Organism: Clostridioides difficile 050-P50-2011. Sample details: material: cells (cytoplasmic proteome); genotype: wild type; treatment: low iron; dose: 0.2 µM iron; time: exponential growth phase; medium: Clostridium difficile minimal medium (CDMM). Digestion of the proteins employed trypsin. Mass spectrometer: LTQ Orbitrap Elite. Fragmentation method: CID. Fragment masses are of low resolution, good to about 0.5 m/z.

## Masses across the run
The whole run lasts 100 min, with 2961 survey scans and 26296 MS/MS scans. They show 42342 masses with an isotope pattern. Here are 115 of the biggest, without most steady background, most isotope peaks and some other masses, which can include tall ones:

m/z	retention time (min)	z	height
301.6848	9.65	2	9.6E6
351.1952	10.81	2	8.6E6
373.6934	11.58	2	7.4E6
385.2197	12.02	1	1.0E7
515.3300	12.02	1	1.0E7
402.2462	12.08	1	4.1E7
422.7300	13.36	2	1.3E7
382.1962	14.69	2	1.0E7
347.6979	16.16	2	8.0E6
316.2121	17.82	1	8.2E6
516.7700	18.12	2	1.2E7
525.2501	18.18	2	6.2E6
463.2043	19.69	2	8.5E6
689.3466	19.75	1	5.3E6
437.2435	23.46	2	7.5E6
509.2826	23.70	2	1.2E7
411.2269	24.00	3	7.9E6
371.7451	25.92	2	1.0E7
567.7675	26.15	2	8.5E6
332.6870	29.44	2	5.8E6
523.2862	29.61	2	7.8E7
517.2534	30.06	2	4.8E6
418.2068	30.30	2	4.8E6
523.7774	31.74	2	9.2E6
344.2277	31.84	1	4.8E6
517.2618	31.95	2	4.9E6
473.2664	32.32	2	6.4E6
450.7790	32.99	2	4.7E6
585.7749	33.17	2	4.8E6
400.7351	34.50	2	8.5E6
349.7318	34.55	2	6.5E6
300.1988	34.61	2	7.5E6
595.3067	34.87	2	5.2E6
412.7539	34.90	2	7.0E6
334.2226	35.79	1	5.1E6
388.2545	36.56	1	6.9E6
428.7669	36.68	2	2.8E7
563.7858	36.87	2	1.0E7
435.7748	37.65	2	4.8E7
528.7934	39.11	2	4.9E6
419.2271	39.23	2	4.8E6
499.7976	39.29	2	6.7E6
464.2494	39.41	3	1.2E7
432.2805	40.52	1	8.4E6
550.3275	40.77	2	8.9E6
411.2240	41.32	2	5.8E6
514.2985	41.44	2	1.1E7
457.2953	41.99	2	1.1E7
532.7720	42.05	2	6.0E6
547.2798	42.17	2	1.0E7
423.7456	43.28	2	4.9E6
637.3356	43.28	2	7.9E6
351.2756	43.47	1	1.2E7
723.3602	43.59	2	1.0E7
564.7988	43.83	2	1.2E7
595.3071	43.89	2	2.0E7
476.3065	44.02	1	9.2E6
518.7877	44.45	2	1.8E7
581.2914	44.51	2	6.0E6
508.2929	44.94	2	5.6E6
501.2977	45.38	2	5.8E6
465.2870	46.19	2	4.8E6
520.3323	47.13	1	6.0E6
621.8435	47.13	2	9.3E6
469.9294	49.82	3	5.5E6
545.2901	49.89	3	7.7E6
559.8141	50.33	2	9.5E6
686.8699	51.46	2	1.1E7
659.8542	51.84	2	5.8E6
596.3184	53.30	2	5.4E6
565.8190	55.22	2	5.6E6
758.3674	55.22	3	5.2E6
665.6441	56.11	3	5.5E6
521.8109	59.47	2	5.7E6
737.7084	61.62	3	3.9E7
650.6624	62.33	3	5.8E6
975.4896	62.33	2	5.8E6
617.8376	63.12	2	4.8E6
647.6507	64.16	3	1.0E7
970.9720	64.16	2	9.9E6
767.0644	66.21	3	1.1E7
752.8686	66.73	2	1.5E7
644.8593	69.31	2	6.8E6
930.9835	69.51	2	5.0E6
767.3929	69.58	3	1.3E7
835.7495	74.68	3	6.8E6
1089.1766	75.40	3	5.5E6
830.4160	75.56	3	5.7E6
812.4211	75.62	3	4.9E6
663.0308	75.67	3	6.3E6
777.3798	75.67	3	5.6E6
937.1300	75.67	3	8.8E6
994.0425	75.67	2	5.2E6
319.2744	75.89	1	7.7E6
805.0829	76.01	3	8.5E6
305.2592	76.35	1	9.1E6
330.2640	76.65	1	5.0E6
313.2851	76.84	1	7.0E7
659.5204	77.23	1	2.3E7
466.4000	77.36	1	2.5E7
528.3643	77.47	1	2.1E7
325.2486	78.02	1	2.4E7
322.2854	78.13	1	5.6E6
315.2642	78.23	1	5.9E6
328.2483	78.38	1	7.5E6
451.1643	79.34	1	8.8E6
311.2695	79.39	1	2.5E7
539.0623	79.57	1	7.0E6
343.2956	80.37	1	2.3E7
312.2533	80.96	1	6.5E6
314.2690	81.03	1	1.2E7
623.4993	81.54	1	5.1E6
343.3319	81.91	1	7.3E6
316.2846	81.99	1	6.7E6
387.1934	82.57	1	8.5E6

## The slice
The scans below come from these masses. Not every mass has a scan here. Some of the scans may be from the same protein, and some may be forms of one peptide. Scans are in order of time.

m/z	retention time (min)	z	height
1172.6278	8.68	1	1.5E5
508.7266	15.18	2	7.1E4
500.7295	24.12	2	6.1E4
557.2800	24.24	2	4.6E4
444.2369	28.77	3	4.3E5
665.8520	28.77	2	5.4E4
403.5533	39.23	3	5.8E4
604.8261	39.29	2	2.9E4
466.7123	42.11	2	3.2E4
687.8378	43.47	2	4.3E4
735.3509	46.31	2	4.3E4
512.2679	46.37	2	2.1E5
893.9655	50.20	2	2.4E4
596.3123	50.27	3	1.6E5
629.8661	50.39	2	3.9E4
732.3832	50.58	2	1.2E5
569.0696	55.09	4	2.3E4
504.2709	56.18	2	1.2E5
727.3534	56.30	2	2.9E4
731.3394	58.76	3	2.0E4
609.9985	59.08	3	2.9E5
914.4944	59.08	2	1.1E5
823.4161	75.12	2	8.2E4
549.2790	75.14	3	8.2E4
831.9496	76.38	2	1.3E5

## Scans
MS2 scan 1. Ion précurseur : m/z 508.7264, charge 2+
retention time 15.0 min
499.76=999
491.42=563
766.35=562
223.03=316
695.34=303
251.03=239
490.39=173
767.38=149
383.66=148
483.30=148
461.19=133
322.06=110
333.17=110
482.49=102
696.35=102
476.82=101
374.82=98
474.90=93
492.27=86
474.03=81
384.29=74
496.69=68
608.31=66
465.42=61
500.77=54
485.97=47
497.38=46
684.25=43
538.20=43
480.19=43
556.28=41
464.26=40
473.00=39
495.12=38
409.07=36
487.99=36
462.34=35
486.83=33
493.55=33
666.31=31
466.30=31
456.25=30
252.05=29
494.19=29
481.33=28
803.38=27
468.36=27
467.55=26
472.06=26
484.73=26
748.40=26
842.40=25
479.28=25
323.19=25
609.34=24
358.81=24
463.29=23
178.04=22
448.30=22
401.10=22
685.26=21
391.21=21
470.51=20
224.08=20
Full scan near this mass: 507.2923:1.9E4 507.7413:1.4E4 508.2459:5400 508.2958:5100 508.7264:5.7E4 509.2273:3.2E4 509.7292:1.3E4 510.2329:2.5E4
Identified fragments:
- y3, 333.17
- y5, 461.19
- y6, 608.31
- y7, 695.34
- y8, 766.35
- y8^2+, 383.66
- b2, 251.03
- b3, 322.06
- b4, 409.07
- b5, 556.28
- b7, 684.25
- b9, 842.40
- y8-H2O, 748.40
- y8-H2O^2+, 374.82
- b4-H2O, 391.21
- b5-H2O, 538.20
- b7-H2O, 666.31
- a2, 223.03
- p-H2O^2+, 499.76
- y5 M+1, 462.34
- y6 M+1, 609.34
- b7 M+1, 685.26
- y7 M+1, 696.35
- y8 M+1, 767.38
Putative peptide: SYASM[Oxidation]GAGTR
Chance of being right: 99%
Alternative assignments: none close
Source protein: Membrane protein (CD630_12840, Q18BE5)

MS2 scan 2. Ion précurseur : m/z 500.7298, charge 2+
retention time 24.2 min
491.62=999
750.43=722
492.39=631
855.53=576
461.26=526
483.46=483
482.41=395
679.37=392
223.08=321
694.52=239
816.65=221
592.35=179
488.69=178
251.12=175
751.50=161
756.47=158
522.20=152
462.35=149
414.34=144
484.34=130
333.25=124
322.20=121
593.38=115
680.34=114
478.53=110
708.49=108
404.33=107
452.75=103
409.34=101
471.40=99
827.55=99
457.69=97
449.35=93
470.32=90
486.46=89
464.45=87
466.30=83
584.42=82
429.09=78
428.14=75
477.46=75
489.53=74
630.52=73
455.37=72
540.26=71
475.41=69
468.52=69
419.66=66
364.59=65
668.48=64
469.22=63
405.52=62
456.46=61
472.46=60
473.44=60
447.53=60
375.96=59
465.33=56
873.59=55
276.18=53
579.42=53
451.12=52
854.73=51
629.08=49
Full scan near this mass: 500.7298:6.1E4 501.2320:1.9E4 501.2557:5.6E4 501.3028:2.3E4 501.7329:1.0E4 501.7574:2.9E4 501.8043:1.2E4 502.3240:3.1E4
Relative to scan 1, this peptide measures about 15.99 Da lighter. Recurring here: that scan's b2, b3, b4, y3 and y5. Moved by the same mass: that scan's b5 to 540.26, y6 to 592.35, y7 to 679.37, y8 to 750.43.
Identified fragments:
- y2, 276.18
- y3, 333.25
- y4, 404.33
- y5, 461.26
- y6, 592.35
- y7, 679.37
- y8, 750.43
- b2, 251.12
- b3, 322.20
- b4, 409.34
- b5, 540.26
- b5-H2O, 522.20
- b6-H2O, 579.42
- a2, 223.08
- p-H2O^2+, 491.62
- y5 M+1, 462.35
- y7 M+1, 680.34
- y8 M+1, 751.50
Putative peptide: SYASMGAGTR
Chance of being right: 99%
Alternative assignments: none close
Source protein: Membrane protein (CD630_12840, Q18BE5)

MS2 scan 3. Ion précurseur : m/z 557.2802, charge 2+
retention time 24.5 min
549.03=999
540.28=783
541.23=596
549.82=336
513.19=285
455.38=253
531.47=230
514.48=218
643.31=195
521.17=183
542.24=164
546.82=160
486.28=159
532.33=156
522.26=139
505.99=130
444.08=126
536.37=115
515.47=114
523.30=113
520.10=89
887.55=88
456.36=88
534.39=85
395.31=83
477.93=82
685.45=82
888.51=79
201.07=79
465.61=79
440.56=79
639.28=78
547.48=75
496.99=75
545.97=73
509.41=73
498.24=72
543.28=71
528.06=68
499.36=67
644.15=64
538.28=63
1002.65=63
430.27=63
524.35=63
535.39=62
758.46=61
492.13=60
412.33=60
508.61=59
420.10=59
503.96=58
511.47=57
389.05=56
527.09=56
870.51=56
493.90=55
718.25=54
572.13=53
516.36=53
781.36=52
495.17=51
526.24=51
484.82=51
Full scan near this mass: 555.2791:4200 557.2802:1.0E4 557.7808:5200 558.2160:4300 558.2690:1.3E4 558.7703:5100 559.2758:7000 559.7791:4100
Identified fragments: no assignments
Putative peptide: no reliable match

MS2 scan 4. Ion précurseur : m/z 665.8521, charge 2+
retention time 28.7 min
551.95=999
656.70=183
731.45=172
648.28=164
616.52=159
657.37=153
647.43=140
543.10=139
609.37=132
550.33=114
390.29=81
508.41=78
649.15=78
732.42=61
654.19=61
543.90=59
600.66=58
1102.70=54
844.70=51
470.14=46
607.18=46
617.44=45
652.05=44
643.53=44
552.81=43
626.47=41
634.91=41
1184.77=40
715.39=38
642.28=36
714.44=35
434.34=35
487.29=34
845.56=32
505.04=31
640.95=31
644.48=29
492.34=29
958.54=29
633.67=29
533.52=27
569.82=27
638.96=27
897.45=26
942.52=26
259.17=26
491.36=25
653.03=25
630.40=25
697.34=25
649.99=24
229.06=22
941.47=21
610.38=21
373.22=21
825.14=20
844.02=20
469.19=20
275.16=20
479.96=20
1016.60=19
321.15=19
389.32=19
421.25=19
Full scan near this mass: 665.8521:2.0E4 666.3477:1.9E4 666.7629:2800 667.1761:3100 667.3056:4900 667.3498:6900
Identified fragments:
- y3, 389.32
- y5, 616.52
- y6, 731.45
- y7, 844.70
- y8, 958.54
- y9^2+, 508.41
- y10, 1102.70
- y10^2+, 551.95
- y11^2+, 609.37
- b4, 373.22
- b5, 487.29
- b7, 715.39
- b9, 942.52
- b11, 1184.77
- y6-NH3, 714.44
- y10-H2O^2+, 543.10
- b5-H2O, 469.19
- b7-H2O, 697.34
- p-H2O^2+, 656.70
- y5 M+1, 617.44
- y6 M+1, 732.42
- y7 M+1, 845.56
Putative peptide: IDSGNIDNINKK
Chance of being right: 99%
Alternative assignments: none close
Source protein: Membrane protein (CD630_12840, Q18BE5)

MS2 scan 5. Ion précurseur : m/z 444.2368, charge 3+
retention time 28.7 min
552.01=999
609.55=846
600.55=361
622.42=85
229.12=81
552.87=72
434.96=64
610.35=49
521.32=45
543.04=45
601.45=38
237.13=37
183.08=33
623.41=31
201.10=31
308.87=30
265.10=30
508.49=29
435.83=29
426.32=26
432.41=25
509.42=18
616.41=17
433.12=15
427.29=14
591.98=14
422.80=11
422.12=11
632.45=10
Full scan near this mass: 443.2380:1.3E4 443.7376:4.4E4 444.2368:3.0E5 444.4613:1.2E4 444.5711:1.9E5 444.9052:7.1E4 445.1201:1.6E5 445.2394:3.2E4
Same neutral mass as scan 4, in a different charge state and at about the same time. The peaks in common include that scan's y9^2+, y10^2+ and y11^2+.
Identified fragments:
- y5^2+, 308.87
- y9^2+, 508.49
- y10^2+, 552.01
- y11^2+, 609.55
- b2, 229.12
- a2, 201.10
- b6 or y11-H2O^2+, 600.55
Putative peptide: IDSGNIDNINKK
Chance of being right: 99%
Alternative assignments: none close
Source protein: Membrane protein (CD630_12840, Q18BE5)

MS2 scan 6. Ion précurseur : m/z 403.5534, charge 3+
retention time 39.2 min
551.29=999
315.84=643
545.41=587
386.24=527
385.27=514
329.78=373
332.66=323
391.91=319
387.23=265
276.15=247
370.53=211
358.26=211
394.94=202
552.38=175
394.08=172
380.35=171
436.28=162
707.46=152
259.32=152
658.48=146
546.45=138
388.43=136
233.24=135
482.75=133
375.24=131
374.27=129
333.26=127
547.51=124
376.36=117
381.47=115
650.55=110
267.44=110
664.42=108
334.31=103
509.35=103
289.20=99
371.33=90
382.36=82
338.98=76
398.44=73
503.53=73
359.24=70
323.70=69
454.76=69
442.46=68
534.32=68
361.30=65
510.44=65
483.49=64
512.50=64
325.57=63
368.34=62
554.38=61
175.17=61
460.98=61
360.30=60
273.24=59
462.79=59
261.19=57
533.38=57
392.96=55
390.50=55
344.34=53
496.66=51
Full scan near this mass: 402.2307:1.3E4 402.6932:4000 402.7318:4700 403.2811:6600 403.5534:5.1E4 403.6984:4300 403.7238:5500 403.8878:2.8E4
Identified fragments:
- y1, 175.17
- y2, 289.20
- y3, 436.28
- y4, 551.29
- y5, 664.42
- y5^2+, 332.66
- y7^2+, 462.79
- y8^2+, 512.50
- b4, 398.44
- b5, 545.41
- b5^2+, 273.24
- b6, 658.48
- b6^2+, 329.78
- b8^2+, 460.98
- b4-H2O, 380.35
- b5 M+1, 546.45
- y4 M+1, 552.38
Putative peptide: GKVIFIDM[Oxidation]NR
Chance of being right: 99%
Alternative assignments: none close
Source protein: Membrane protein (CD630_12840, Q18BE5)

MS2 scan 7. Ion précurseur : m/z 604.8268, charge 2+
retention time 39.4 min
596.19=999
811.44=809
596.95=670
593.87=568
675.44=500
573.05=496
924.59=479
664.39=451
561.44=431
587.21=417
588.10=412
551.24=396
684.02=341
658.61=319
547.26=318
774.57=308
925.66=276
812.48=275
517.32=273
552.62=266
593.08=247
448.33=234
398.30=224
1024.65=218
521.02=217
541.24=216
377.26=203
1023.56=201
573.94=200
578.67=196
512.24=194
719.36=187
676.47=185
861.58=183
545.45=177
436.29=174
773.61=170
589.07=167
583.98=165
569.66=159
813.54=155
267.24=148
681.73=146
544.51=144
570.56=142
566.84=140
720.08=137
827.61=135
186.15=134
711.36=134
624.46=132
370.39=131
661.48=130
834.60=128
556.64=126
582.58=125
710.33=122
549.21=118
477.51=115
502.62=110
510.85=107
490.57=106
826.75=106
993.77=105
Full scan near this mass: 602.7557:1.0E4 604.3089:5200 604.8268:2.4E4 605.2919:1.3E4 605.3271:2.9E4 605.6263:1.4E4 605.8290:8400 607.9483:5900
The same neutral mass as scan 6, at another charge and at about the same time. Recurring here: that scan's b4, b5, b6, y3, y4 and y5.
Identified fragments:
- y3, 436.29
- y4, 551.24
- y5, 664.39
- y6, 811.44
- y7, 924.59
- y8, 1023.56
- b2, 186.15
- b4, 398.30
- b5, 545.45
- b6, 658.61
- b7, 773.61
- b3-H2O, 267.24
- a4, 370.39
- p-H2O^2+, 596.19
- y6 M+1, 812.48
- y7 M+1, 925.66
Putative peptide: GKVIFIDM[Oxidation]NR
Chance of being right: 99%
Alternative assignments: none close
Source protein: Membrane protein (CD630_12840, Q18BE5)

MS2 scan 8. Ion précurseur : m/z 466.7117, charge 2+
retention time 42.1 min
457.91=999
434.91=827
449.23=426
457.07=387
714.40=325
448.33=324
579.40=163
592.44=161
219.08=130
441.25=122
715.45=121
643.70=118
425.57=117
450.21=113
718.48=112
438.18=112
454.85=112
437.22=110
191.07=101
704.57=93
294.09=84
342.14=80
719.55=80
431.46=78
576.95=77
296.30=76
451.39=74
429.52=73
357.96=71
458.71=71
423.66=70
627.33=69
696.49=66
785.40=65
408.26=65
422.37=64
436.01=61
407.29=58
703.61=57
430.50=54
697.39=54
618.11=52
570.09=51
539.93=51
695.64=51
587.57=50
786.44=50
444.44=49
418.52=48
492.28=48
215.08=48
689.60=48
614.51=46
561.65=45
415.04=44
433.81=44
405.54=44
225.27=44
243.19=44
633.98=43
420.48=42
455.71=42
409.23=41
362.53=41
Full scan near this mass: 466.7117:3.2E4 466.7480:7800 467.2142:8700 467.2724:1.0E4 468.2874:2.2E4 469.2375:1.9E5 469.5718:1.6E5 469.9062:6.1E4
Identified fragments:
- y2, 294.09
- y3, 441.25
- y5, 627.33
- y6, 714.40
- y7, 785.40
- b2, 219.08
- b5, 492.28
- a2, 191.07
- p-H2O^2+, 457.91
- y6 M+1, 715.45
Putative peptide: M[Oxidation]ASADFFK
Chance of being right: 75%
Alternative assignments: other, 25%
Source protein: Peptidase (yxeP_6, A0AB74QBF0), if the peptide is right

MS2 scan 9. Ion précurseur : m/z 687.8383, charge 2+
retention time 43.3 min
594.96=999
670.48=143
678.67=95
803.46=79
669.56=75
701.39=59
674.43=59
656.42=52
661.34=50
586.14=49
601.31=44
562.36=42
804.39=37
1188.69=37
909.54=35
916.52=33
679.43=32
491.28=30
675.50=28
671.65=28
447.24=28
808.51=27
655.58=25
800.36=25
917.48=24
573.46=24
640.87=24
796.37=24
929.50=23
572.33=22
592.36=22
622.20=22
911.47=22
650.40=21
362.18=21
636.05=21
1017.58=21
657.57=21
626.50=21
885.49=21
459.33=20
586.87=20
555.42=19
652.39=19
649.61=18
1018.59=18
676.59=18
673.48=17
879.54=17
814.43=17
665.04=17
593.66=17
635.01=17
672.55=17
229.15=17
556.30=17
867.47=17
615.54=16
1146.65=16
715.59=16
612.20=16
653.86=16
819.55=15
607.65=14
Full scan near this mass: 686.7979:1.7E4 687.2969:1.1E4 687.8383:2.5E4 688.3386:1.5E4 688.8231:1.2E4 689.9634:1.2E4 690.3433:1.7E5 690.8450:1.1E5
Identified fragments:
- y4, 447.24
- y6, 674.43
- y7, 803.46
- y8, 916.52
- y9, 1017.58
- b4, 459.33
- b5, 572.33
- b6, 701.39
- y6-H2O, 656.42
- b8-NH3, 911.47
- p-H2O^2+, 678.67
- y6-H2O M+1, 657.57
- y6 M+1, 675.50
- y7 M+1, 804.39
- y8 M+1, 917.48
Putative peptide: IDETLENLNGEK
Chance of being right: 98%
Alternative assignments: none close
Source protein: Global transcriptional regulator CodY (codY, A0A031WD25)

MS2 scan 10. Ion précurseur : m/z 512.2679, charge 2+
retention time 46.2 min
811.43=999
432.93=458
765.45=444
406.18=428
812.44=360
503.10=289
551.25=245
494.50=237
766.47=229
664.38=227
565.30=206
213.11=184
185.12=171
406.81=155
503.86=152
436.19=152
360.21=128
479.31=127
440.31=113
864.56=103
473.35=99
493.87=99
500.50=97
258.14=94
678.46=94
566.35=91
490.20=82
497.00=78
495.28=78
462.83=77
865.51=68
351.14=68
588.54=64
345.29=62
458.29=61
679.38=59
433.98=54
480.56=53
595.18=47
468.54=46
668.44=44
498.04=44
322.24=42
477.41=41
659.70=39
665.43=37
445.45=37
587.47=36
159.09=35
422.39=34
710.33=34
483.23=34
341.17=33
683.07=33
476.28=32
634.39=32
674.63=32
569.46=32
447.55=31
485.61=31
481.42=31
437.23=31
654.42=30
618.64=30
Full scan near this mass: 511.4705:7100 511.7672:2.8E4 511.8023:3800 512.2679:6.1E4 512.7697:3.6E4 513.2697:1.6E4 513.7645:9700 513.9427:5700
Relative to scan 6, this peptide measures about 185.12 Da lighter. Shared peaks include that scan's y3, y4, y5 and y7^2+. Shifted by that mass: scan 6's b4 to 213.11 (b2 here), b5 to 360.21 (b3 here), b6 to 473.35 (b4 here).
Identified fragments:
- y3, 436.19
- y4, 551.25
- y5, 664.38
- y6, 811.43
- y6^2+, 406.18
- y7^2+, 462.83
- b2, 213.11
- b3, 360.21
- b4, 473.35
- a2, 185.12
- p-H2O^2+, 503.10
- y3 M+1, 437.23
- y5 M+1, 665.43
- y6 M+1, 812.44
Putative peptide: VIFIDM[Oxidation]NR
Chance of being right: 99%
Alternative assignments: none close
Source protein: Membrane protein (CD630_12840, Q18BE5)

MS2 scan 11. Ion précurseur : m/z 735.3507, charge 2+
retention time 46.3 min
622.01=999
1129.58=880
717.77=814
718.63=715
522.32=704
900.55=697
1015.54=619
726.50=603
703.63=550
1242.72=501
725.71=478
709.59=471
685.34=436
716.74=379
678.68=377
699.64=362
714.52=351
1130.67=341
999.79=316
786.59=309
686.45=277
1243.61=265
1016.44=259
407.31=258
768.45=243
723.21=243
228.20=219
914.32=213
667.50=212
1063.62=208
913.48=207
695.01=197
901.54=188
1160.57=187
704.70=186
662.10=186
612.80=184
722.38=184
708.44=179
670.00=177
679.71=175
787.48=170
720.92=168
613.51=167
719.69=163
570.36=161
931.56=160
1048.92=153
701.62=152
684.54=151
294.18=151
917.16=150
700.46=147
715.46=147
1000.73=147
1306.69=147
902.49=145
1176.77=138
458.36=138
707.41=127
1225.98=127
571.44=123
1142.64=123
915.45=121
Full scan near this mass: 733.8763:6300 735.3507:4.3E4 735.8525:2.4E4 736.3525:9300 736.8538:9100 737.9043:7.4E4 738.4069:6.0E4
Identified fragments:
- y2, 294.18
- y3, 407.31
- y4, 522.32
- y5, 685.34
- y6, 786.59
- y7, 900.55
- y8, 1015.54
- y9, 1129.58
- y10, 1242.72
- y10^2+, 622.01
- b2, 228.20
- b5, 570.36
- b6, 684.54
- b9, 1063.62
- b10, 1176.77
- b8-NH3, 931.56
- b11-NH3, 1306.69
- y5-H2O or b6-NH3, 667.50
- b7-NH3 or y6-H2O, 768.45
- p-H2O^2+, 726.50
- y6 M+1, 787.48
- y7 M+1, 901.54
- y8 M+1, 1016.44
- y9 M+1, 1130.67
- y10 M+1, 1243.61
Putative peptide: LNLNDNTYDIM[Oxidation]K
Chance of being right: 99%
Alternative assignments: none close
Source protein: Membrane protein (CD630_12840, Q18BE5)

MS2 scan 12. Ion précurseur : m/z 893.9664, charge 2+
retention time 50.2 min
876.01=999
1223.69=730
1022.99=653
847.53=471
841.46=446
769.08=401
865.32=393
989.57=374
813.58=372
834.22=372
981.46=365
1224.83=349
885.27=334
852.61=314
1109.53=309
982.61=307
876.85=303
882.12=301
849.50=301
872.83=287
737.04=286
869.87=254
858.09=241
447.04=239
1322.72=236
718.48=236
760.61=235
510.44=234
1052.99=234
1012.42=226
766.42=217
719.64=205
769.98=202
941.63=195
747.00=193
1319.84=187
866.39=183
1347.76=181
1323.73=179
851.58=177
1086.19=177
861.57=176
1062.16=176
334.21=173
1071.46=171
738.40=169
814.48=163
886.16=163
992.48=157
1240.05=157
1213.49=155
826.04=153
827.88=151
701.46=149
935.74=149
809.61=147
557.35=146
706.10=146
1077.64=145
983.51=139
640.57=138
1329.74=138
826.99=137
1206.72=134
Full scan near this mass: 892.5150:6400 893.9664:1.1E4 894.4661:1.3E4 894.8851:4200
Identified fragments:
- y4, 510.44
- y7, 852.61
- y8, 981.46
- y9, 1109.53
- y10, 1223.69
- y11, 1322.72
- y12^2+, 718.48
- y13^2+, 769.08
- b3-H2O, 334.21
- b12-NH3, 1347.76
- p-H2O^2+, 885.27
- y10 M+1, 1224.83
- y11 M+1, 1323.73
Putative peptide: SYTLVNKEDNISYLK
Chance of being right: 99%
Alternative assignments: none close
Source protein: Membrane protein (CD630_12840, Q18BE5)

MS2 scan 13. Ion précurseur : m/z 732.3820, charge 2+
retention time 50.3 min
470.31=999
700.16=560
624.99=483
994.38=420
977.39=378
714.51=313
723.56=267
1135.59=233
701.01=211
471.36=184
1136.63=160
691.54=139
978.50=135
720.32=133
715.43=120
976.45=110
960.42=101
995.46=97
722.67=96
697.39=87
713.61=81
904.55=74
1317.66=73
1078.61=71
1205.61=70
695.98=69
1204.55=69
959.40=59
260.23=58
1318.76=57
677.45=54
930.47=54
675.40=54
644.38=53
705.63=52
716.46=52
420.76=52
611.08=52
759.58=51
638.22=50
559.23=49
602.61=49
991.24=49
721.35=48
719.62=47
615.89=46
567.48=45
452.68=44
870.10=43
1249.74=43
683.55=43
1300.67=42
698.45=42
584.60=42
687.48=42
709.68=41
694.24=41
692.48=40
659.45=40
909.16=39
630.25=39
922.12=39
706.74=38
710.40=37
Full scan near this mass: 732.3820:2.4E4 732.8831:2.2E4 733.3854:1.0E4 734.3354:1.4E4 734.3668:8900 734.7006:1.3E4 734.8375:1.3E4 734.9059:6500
Identified fragments:
- y2, 260.23
- y4, 470.31
- y6, 697.39
- y9, 1078.61
- y10, 1135.59
- y11^2+, 624.99
- b9, 994.38
- b11, 1204.55
- b12, 1317.66
- b9-H2O, 976.45
- b9-NH3, 977.39
- b12-NH3, 1300.67
- p-H2O^2+, 723.56
- y4 M+1, 471.36
- y6 M+1, 698.45
- b9-NH3 M+1, 978.50
- b9 M+1, 995.46
- y10 M+1, 1136.63
- b12 M+1, 1318.76
Putative peptide: TNLGSM[Oxidation]M[Oxidation]NIPILK
Chance of being right: 99%
Alternative assignments: none close
Source protein: Membrane protein (CD630_12840, Q18BE5)

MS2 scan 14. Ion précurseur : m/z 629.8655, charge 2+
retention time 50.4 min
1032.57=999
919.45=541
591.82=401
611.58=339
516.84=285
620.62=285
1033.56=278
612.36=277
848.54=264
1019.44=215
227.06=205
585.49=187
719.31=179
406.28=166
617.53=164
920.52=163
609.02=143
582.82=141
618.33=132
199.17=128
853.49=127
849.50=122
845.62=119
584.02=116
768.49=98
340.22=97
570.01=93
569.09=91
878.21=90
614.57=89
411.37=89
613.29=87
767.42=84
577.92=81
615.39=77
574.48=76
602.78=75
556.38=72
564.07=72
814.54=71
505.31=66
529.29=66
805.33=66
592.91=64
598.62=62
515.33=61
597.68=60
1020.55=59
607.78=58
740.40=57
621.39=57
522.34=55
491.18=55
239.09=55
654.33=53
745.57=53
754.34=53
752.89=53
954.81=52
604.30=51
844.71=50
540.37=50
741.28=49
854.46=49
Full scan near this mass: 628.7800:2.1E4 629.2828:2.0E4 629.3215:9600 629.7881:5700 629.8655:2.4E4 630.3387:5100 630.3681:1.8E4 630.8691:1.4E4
Identified fragments:
- y4, 406.28
- y5, 505.31
- y6, 604.30
- y7, 719.31
- y8, 848.54
- y9, 919.45
- y10, 1032.57
- y10^2+, 516.84
- b2, 227.06
- b3, 340.22
- b4, 411.37
- b5, 540.37
- b7, 754.34
- b8, 853.49
- b5-H2O, 522.34
- a2, 199.17
- y8 M+1, 849.50
- b8 M+1, 854.46
- y9 M+1, 920.52
- y10 M+1, 1033.56
Putative peptide: IIIAEDVVTTGK
Chance of being right: 99%
Alternative assignments: none close
Source protein: Orotate phosphoribosyltransferase (pyrE, Q18CS5)

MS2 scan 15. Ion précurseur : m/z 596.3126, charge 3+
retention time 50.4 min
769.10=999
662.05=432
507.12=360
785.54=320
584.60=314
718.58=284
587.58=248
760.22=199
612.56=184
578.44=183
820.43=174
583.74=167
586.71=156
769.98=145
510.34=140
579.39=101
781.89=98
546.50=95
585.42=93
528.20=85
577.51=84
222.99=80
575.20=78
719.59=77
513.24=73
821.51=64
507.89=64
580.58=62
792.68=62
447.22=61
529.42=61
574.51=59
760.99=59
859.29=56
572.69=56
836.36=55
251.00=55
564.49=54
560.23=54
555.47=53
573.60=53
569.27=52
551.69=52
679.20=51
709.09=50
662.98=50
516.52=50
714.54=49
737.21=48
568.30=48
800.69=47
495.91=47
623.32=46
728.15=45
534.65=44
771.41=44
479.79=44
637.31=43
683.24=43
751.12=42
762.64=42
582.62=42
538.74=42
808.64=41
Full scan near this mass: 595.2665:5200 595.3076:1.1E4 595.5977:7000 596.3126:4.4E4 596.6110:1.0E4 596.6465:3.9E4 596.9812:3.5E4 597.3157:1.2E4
The same neutral mass as scan 12, in a different charge state and at about the same time. Recurring here: that scan's y4, y12^2+ and y13^2+.
Identified fragments:
- y4, 510.34
- y5, 623.32
- y9^2+, 555.47
- y10^2+, 612.56
- y11^2+, 662.05
- y12^2+, 718.58
- y13^2+, 769.10
- b2, 251.00
- b4-H2O, 447.22
- a2, 222.99
Putative peptide: SYTLVNKEDNISYLK
Chance of being right: 99%
Alternative assignments: none close
Source protein: Membrane protein (CD630_12840, Q18BE5)

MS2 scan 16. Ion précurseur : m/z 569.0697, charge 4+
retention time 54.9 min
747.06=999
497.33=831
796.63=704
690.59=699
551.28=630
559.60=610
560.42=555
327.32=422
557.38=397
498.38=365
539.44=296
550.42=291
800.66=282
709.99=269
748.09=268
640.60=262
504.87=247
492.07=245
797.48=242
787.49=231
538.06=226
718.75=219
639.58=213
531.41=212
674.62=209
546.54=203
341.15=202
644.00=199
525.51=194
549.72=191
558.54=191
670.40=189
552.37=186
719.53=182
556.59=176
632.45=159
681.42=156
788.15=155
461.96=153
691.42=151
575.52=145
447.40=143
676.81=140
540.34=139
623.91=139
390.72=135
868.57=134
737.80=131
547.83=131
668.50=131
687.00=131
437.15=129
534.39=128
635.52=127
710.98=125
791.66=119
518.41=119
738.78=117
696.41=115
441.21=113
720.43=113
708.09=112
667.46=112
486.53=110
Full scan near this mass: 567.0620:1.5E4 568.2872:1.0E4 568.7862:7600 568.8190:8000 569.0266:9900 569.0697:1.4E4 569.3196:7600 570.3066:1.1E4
Identified fragments:
- y12^2+, 690.59
- y13^2+, 747.06
- y14^2+, 796.63
- b6, 681.42
- b8^2+, 447.40
- b5-NH3, 551.28
- b5-NH3 M+1, 552.37
Putative peptide: DVKQPLVLTGNENKYDVIVK isolated at M+1
Chance of being right: 75%
Alternative assignments: other, 25%
Source protein: Small ribosomal subunit protein uS9 (rpsI, Q18CJ5), if the peptide is right

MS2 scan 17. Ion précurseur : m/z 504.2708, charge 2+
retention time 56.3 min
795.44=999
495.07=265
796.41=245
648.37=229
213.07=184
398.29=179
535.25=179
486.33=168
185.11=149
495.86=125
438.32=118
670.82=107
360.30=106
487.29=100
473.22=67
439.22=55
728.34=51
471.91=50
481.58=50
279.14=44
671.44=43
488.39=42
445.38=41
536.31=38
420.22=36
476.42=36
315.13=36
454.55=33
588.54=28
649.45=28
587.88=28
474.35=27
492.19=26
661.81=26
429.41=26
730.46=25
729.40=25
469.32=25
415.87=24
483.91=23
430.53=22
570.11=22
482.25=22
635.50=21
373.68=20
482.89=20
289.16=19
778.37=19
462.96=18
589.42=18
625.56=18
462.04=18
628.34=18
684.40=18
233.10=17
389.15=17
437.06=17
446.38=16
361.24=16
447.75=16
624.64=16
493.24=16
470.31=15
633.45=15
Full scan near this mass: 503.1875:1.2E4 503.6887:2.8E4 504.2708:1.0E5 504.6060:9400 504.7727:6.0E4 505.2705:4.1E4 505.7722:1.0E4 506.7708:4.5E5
Relative to scan 10, the neutral mass is about 15.99 Da lighter. Shared peaks include scan 10's b2 and b3. Shifted by that mass, divided by the ion's charge: that scan's y3 to 420.22, y4 to 535.25, y5 to 648.37, y6 to 795.44, y6^2+ to 398.29.
Identified fragments:
- y3, 420.22
- y4, 535.25
- y5, 648.37
- y6, 795.44
- y6^2+, 398.29
- b2, 213.07
- b3, 360.30
- a2, 185.11
- a4, 445.38
- p-H2O^2+, 495.07
- b3 M+1, 361.24
- y4 M+1, 536.31
- y5 M+1, 649.45
- y6 M+1, 796.41
Putative peptide: VIFIDMNR
Chance of being right: 99%
Alternative assignments: none close
Source protein: Membrane protein (CD630_12840, Q18BE5)

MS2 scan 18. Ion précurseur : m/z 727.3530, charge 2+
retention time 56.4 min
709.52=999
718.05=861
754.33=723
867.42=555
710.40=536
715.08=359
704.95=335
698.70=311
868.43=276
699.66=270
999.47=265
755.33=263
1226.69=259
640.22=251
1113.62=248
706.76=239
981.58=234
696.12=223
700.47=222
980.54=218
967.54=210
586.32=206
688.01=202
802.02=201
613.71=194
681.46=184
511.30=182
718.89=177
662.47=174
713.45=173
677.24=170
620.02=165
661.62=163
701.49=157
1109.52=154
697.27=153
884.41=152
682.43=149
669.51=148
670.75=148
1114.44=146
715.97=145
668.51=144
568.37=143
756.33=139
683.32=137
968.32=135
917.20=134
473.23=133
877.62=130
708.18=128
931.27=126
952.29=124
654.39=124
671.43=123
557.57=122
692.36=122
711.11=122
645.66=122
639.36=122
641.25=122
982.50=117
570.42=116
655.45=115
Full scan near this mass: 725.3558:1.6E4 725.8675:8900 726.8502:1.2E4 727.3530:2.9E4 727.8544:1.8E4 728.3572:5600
Relative to scan 11, the neutral mass is about 16.00 Da lighter. Recurring here: scan 11's b5. Shifted by that mass: that scan's y5 to 669.51, y7 to 884.41, y8 to 999.47, y9 to 1113.62, y10 to 1226.69.
Identified fragments:
- y5, 669.51
- y7, 884.41
- y8, 999.47
- y9, 1113.62
- y9^2+, 557.57
- y10, 1226.69
- b5, 570.42
- p-H2O^2+, 718.05
- y9 M+1, 1114.44
Putative peptide: LNLNDNTYDIMK
Chance of being right: 99%
Alternative assignments: none close
Source protein: Membrane protein (CD630_12840, Q18BE5)

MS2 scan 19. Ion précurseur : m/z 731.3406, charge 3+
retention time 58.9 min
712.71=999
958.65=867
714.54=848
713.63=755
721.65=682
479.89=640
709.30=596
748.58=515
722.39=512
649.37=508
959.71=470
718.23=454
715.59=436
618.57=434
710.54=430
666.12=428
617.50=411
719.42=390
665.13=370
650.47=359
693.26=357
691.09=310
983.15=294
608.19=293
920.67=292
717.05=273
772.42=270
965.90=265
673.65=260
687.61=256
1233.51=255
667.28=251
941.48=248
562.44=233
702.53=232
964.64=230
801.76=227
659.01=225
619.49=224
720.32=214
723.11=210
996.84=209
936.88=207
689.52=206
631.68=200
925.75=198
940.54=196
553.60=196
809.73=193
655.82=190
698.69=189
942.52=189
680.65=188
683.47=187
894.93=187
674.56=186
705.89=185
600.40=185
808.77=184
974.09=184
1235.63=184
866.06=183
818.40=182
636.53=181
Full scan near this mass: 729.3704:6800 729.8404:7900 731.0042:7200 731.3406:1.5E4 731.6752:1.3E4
Identified fragments: no assignments
Putative peptide: none found

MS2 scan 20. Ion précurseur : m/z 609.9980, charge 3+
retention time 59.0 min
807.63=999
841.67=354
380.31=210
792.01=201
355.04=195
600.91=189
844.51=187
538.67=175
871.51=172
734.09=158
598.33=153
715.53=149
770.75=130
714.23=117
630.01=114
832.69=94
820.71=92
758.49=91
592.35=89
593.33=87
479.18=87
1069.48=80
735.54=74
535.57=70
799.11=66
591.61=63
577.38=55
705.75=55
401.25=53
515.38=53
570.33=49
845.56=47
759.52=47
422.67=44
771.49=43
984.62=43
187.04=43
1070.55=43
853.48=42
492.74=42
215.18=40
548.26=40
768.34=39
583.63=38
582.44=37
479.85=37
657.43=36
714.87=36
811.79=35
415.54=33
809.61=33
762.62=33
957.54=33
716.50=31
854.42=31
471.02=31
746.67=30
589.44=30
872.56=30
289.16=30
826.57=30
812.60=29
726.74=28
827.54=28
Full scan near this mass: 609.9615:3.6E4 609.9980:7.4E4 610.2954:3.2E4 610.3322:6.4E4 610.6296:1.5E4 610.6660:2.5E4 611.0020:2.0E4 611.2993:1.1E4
Identified fragments:
- y6, 715.53
- y7, 844.51
- y8, 957.54
- y8^2+, 479.18
- y13^2+, 714.23
- y14^2+, 770.75
- y15^2+, 820.71
- b4, 401.25
- b8, 758.49
- b9, 871.51
- b10, 984.62
- b14^2+, 735.54
- b15^2+, 792.01
- b16^2+, 841.67
- y7-H2O, 826.57
- b9-H2O, 853.48
- b16-H2O^2+, 832.69
- y6 M+1, 716.50
- b8 M+1, 759.52
- y7 M+1, 845.56
- b9 M+1, 872.56
Putative peptide: TSVIGNADIIENNQLVK
Chance of being right: 99%
Alternative assignments: none close
Source protein: Membrane protein (CD630_12840, Q18BE5)

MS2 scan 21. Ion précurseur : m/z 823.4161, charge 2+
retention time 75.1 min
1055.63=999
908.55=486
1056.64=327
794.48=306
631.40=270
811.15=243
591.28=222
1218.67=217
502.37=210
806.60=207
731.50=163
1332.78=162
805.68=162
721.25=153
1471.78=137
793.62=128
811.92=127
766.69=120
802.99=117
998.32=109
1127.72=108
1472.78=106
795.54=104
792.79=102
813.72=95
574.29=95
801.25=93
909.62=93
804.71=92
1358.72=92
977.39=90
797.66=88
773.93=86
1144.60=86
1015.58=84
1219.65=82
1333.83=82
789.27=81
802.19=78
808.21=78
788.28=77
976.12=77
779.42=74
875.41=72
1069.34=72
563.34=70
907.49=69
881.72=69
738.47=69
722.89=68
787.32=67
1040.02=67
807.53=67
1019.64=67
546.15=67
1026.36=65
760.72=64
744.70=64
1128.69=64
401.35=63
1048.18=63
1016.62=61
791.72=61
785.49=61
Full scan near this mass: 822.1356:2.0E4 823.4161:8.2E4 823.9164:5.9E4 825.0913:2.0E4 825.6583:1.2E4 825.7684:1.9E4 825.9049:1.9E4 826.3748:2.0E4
Identified fragments:
- y3, 401.35
- y4, 502.37
- y5, 631.40
- y6, 794.48
- y7, 908.55
- y8, 1055.63
- y9, 1218.67
- y10, 1332.78
- y11^2+, 731.50
- b5, 591.28
- b6, 738.47
- b8, 1015.58
- b9, 1144.60
- b11, 1358.72
- b12, 1471.78
- b5-NH3, 574.29
- a5, 563.34
- y6 M+1, 795.54
- y7 M+1, 909.62
- b8 M+1, 1016.62
- y8 M+1, 1056.64
- y9 M+1, 1219.65
- y10 M+1, 1333.83
- b12 M+1, 1472.78
Putative peptide: ALENYFNYETLIR
Chance of being right: 99%
Alternative assignments: none close
Source protein: Small ribosomal subunit protein uS9 (rpsI, Q18CJ5)

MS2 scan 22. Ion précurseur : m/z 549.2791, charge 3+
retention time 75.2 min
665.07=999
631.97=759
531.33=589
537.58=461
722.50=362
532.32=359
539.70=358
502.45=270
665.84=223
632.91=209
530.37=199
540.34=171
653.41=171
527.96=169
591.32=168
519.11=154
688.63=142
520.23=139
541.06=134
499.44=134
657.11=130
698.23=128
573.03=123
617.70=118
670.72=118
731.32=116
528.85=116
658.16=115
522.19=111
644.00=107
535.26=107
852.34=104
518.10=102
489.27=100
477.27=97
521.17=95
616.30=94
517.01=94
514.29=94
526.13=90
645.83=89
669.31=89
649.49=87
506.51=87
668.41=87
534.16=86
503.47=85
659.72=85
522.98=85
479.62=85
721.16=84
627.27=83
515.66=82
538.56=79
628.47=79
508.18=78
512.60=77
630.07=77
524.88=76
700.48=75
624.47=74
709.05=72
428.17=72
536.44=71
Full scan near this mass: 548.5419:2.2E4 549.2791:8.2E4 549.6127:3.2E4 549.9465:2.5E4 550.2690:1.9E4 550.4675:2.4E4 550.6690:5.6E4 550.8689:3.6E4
The same neutral mass as scan 21, in a different charge state and at about the same time. Recurring here: that scan's b5, y4 and y11^2+.
Identified fragments:
- y4, 502.45
- y11^2+, 731.32
- b4, 428.17
- b5, 591.32
- b7, 852.34
- b8^2+, 508.18
- y4 M+1, 503.47
Putative peptide: ALENYFNYETLIR
Chance of being right: 90%
Alternative assignments: none close
Source protein: Small ribosomal subunit protein uS9 (rpsI, Q18CJ5)

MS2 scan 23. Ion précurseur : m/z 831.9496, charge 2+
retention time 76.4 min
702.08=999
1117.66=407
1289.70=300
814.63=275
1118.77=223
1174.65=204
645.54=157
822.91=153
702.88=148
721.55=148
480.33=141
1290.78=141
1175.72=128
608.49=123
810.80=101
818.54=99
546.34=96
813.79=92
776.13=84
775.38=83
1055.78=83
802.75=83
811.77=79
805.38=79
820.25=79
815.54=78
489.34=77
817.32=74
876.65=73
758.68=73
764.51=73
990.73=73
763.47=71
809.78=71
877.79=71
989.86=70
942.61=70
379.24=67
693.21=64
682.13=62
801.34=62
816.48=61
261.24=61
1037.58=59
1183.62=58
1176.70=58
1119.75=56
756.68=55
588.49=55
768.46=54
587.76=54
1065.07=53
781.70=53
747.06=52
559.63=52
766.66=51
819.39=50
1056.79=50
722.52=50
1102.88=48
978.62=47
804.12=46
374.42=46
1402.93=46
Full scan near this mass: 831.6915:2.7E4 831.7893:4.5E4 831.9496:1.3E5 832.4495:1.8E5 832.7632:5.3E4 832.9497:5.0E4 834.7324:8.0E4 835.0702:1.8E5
Identified fragments:
- y3, 379.24
- y4, 480.33
- y5, 608.49
- y6, 721.55
- y10, 1117.66
- y11, 1174.65
- y12, 1289.70
- y12^2+, 645.54
- y13, 1402.93
- y13^2+, 702.08
- y14^2+, 775.38
- b2, 261.24
- b3, 374.42
- b4, 489.34
- b5, 546.34
- b9, 942.61
- b10, 1055.78
- b11, 1183.62
- b10-H2O, 1037.58
- p-H2O^2+, 822.91
- y6 M+1, 722.52
- b10 M+1, 1056.79
- y10 M+1, 1118.77
- y11 M+1, 1175.72
- y12 M+1, 1290.78
Putative peptide: IFLN[Deamidated]GPGEILQTFGR
Chance of being right: 98%
Alternative assignments: none close
Source protein: Membrane protein (CD630_12840, Q18BE5)

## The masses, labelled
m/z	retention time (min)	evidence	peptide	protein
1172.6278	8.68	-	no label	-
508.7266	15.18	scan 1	SYASM[Oxidation]GAGTR	Membrane protein (Q18BE5)
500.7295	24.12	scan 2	SYASMGAGTR	Membrane protein (Q18BE5)
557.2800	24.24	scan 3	no label	-
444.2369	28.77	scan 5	IDSGNIDNINKK	Membrane protein (Q18BE5)
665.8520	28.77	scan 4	IDSGNIDNINKK	Membrane protein (Q18BE5)
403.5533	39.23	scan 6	GKVIFIDM[Oxidation]NR	Membrane protein (Q18BE5)
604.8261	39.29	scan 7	GKVIFIDM[Oxidation]NR	Membrane protein (Q18BE5)
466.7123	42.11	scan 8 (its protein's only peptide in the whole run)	M[Oxidation]ASADFFK (uncertain)	Peptidase (A0AB74QBF0), if the peptide is right (rests on one peptide)
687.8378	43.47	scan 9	IDETLENLNGEK	codY
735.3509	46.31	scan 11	LNLNDNTYDIM[Oxidation]K	Membrane protein (Q18BE5)
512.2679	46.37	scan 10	VIFIDM[Oxidation]NR	Membrane protein (Q18BE5)
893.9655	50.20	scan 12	SYTLVNKEDNISYLK	Membrane protein (Q18BE5)
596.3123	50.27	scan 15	SYTLVNKEDNISYLK	Membrane protein (Q18BE5)
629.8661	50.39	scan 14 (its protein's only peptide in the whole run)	IIIAEDVVTTGK	pyrE (rests on one peptide)
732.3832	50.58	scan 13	TNLGSM[Oxidation]M[Oxidation]NIPILK	Membrane protein (Q18BE5)
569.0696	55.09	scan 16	DVKQPLVLTGNENKYDVIVK isolated at M+1 (uncertain)	rpsI, if the peptide is right
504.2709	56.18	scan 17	VIFIDMNR	Membrane protein (Q18BE5)
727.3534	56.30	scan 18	LNLNDNTYDIMK	Membrane protein (Q18BE5)
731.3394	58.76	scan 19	no label	-
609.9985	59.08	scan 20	TSVIGNADIIENNQLVK	Membrane protein (Q18BE5)
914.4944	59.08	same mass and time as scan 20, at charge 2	TSVIGNADIIENNQLVK	Membrane protein (Q18BE5)
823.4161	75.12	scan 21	ALENYFNYETLIR	rpsI
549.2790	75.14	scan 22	ALENYFNYETLIR	rpsI
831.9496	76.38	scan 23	IFLN[Deamidated]GPGEILQTFGR	Membrane protein (Q18BE5)

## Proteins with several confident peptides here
- Scans 1, 2, 4, 5, 6, 7, 10, 11, 12, 13, 15, 17, 18, 20 and 23: 9 peptides of Membrane protein (CD630_12840, Q18BE5). These scans cover residues 29-51, 76-85, 154-170, 185-196, 240-251, 342-356 and 613-627 of its 723 residues.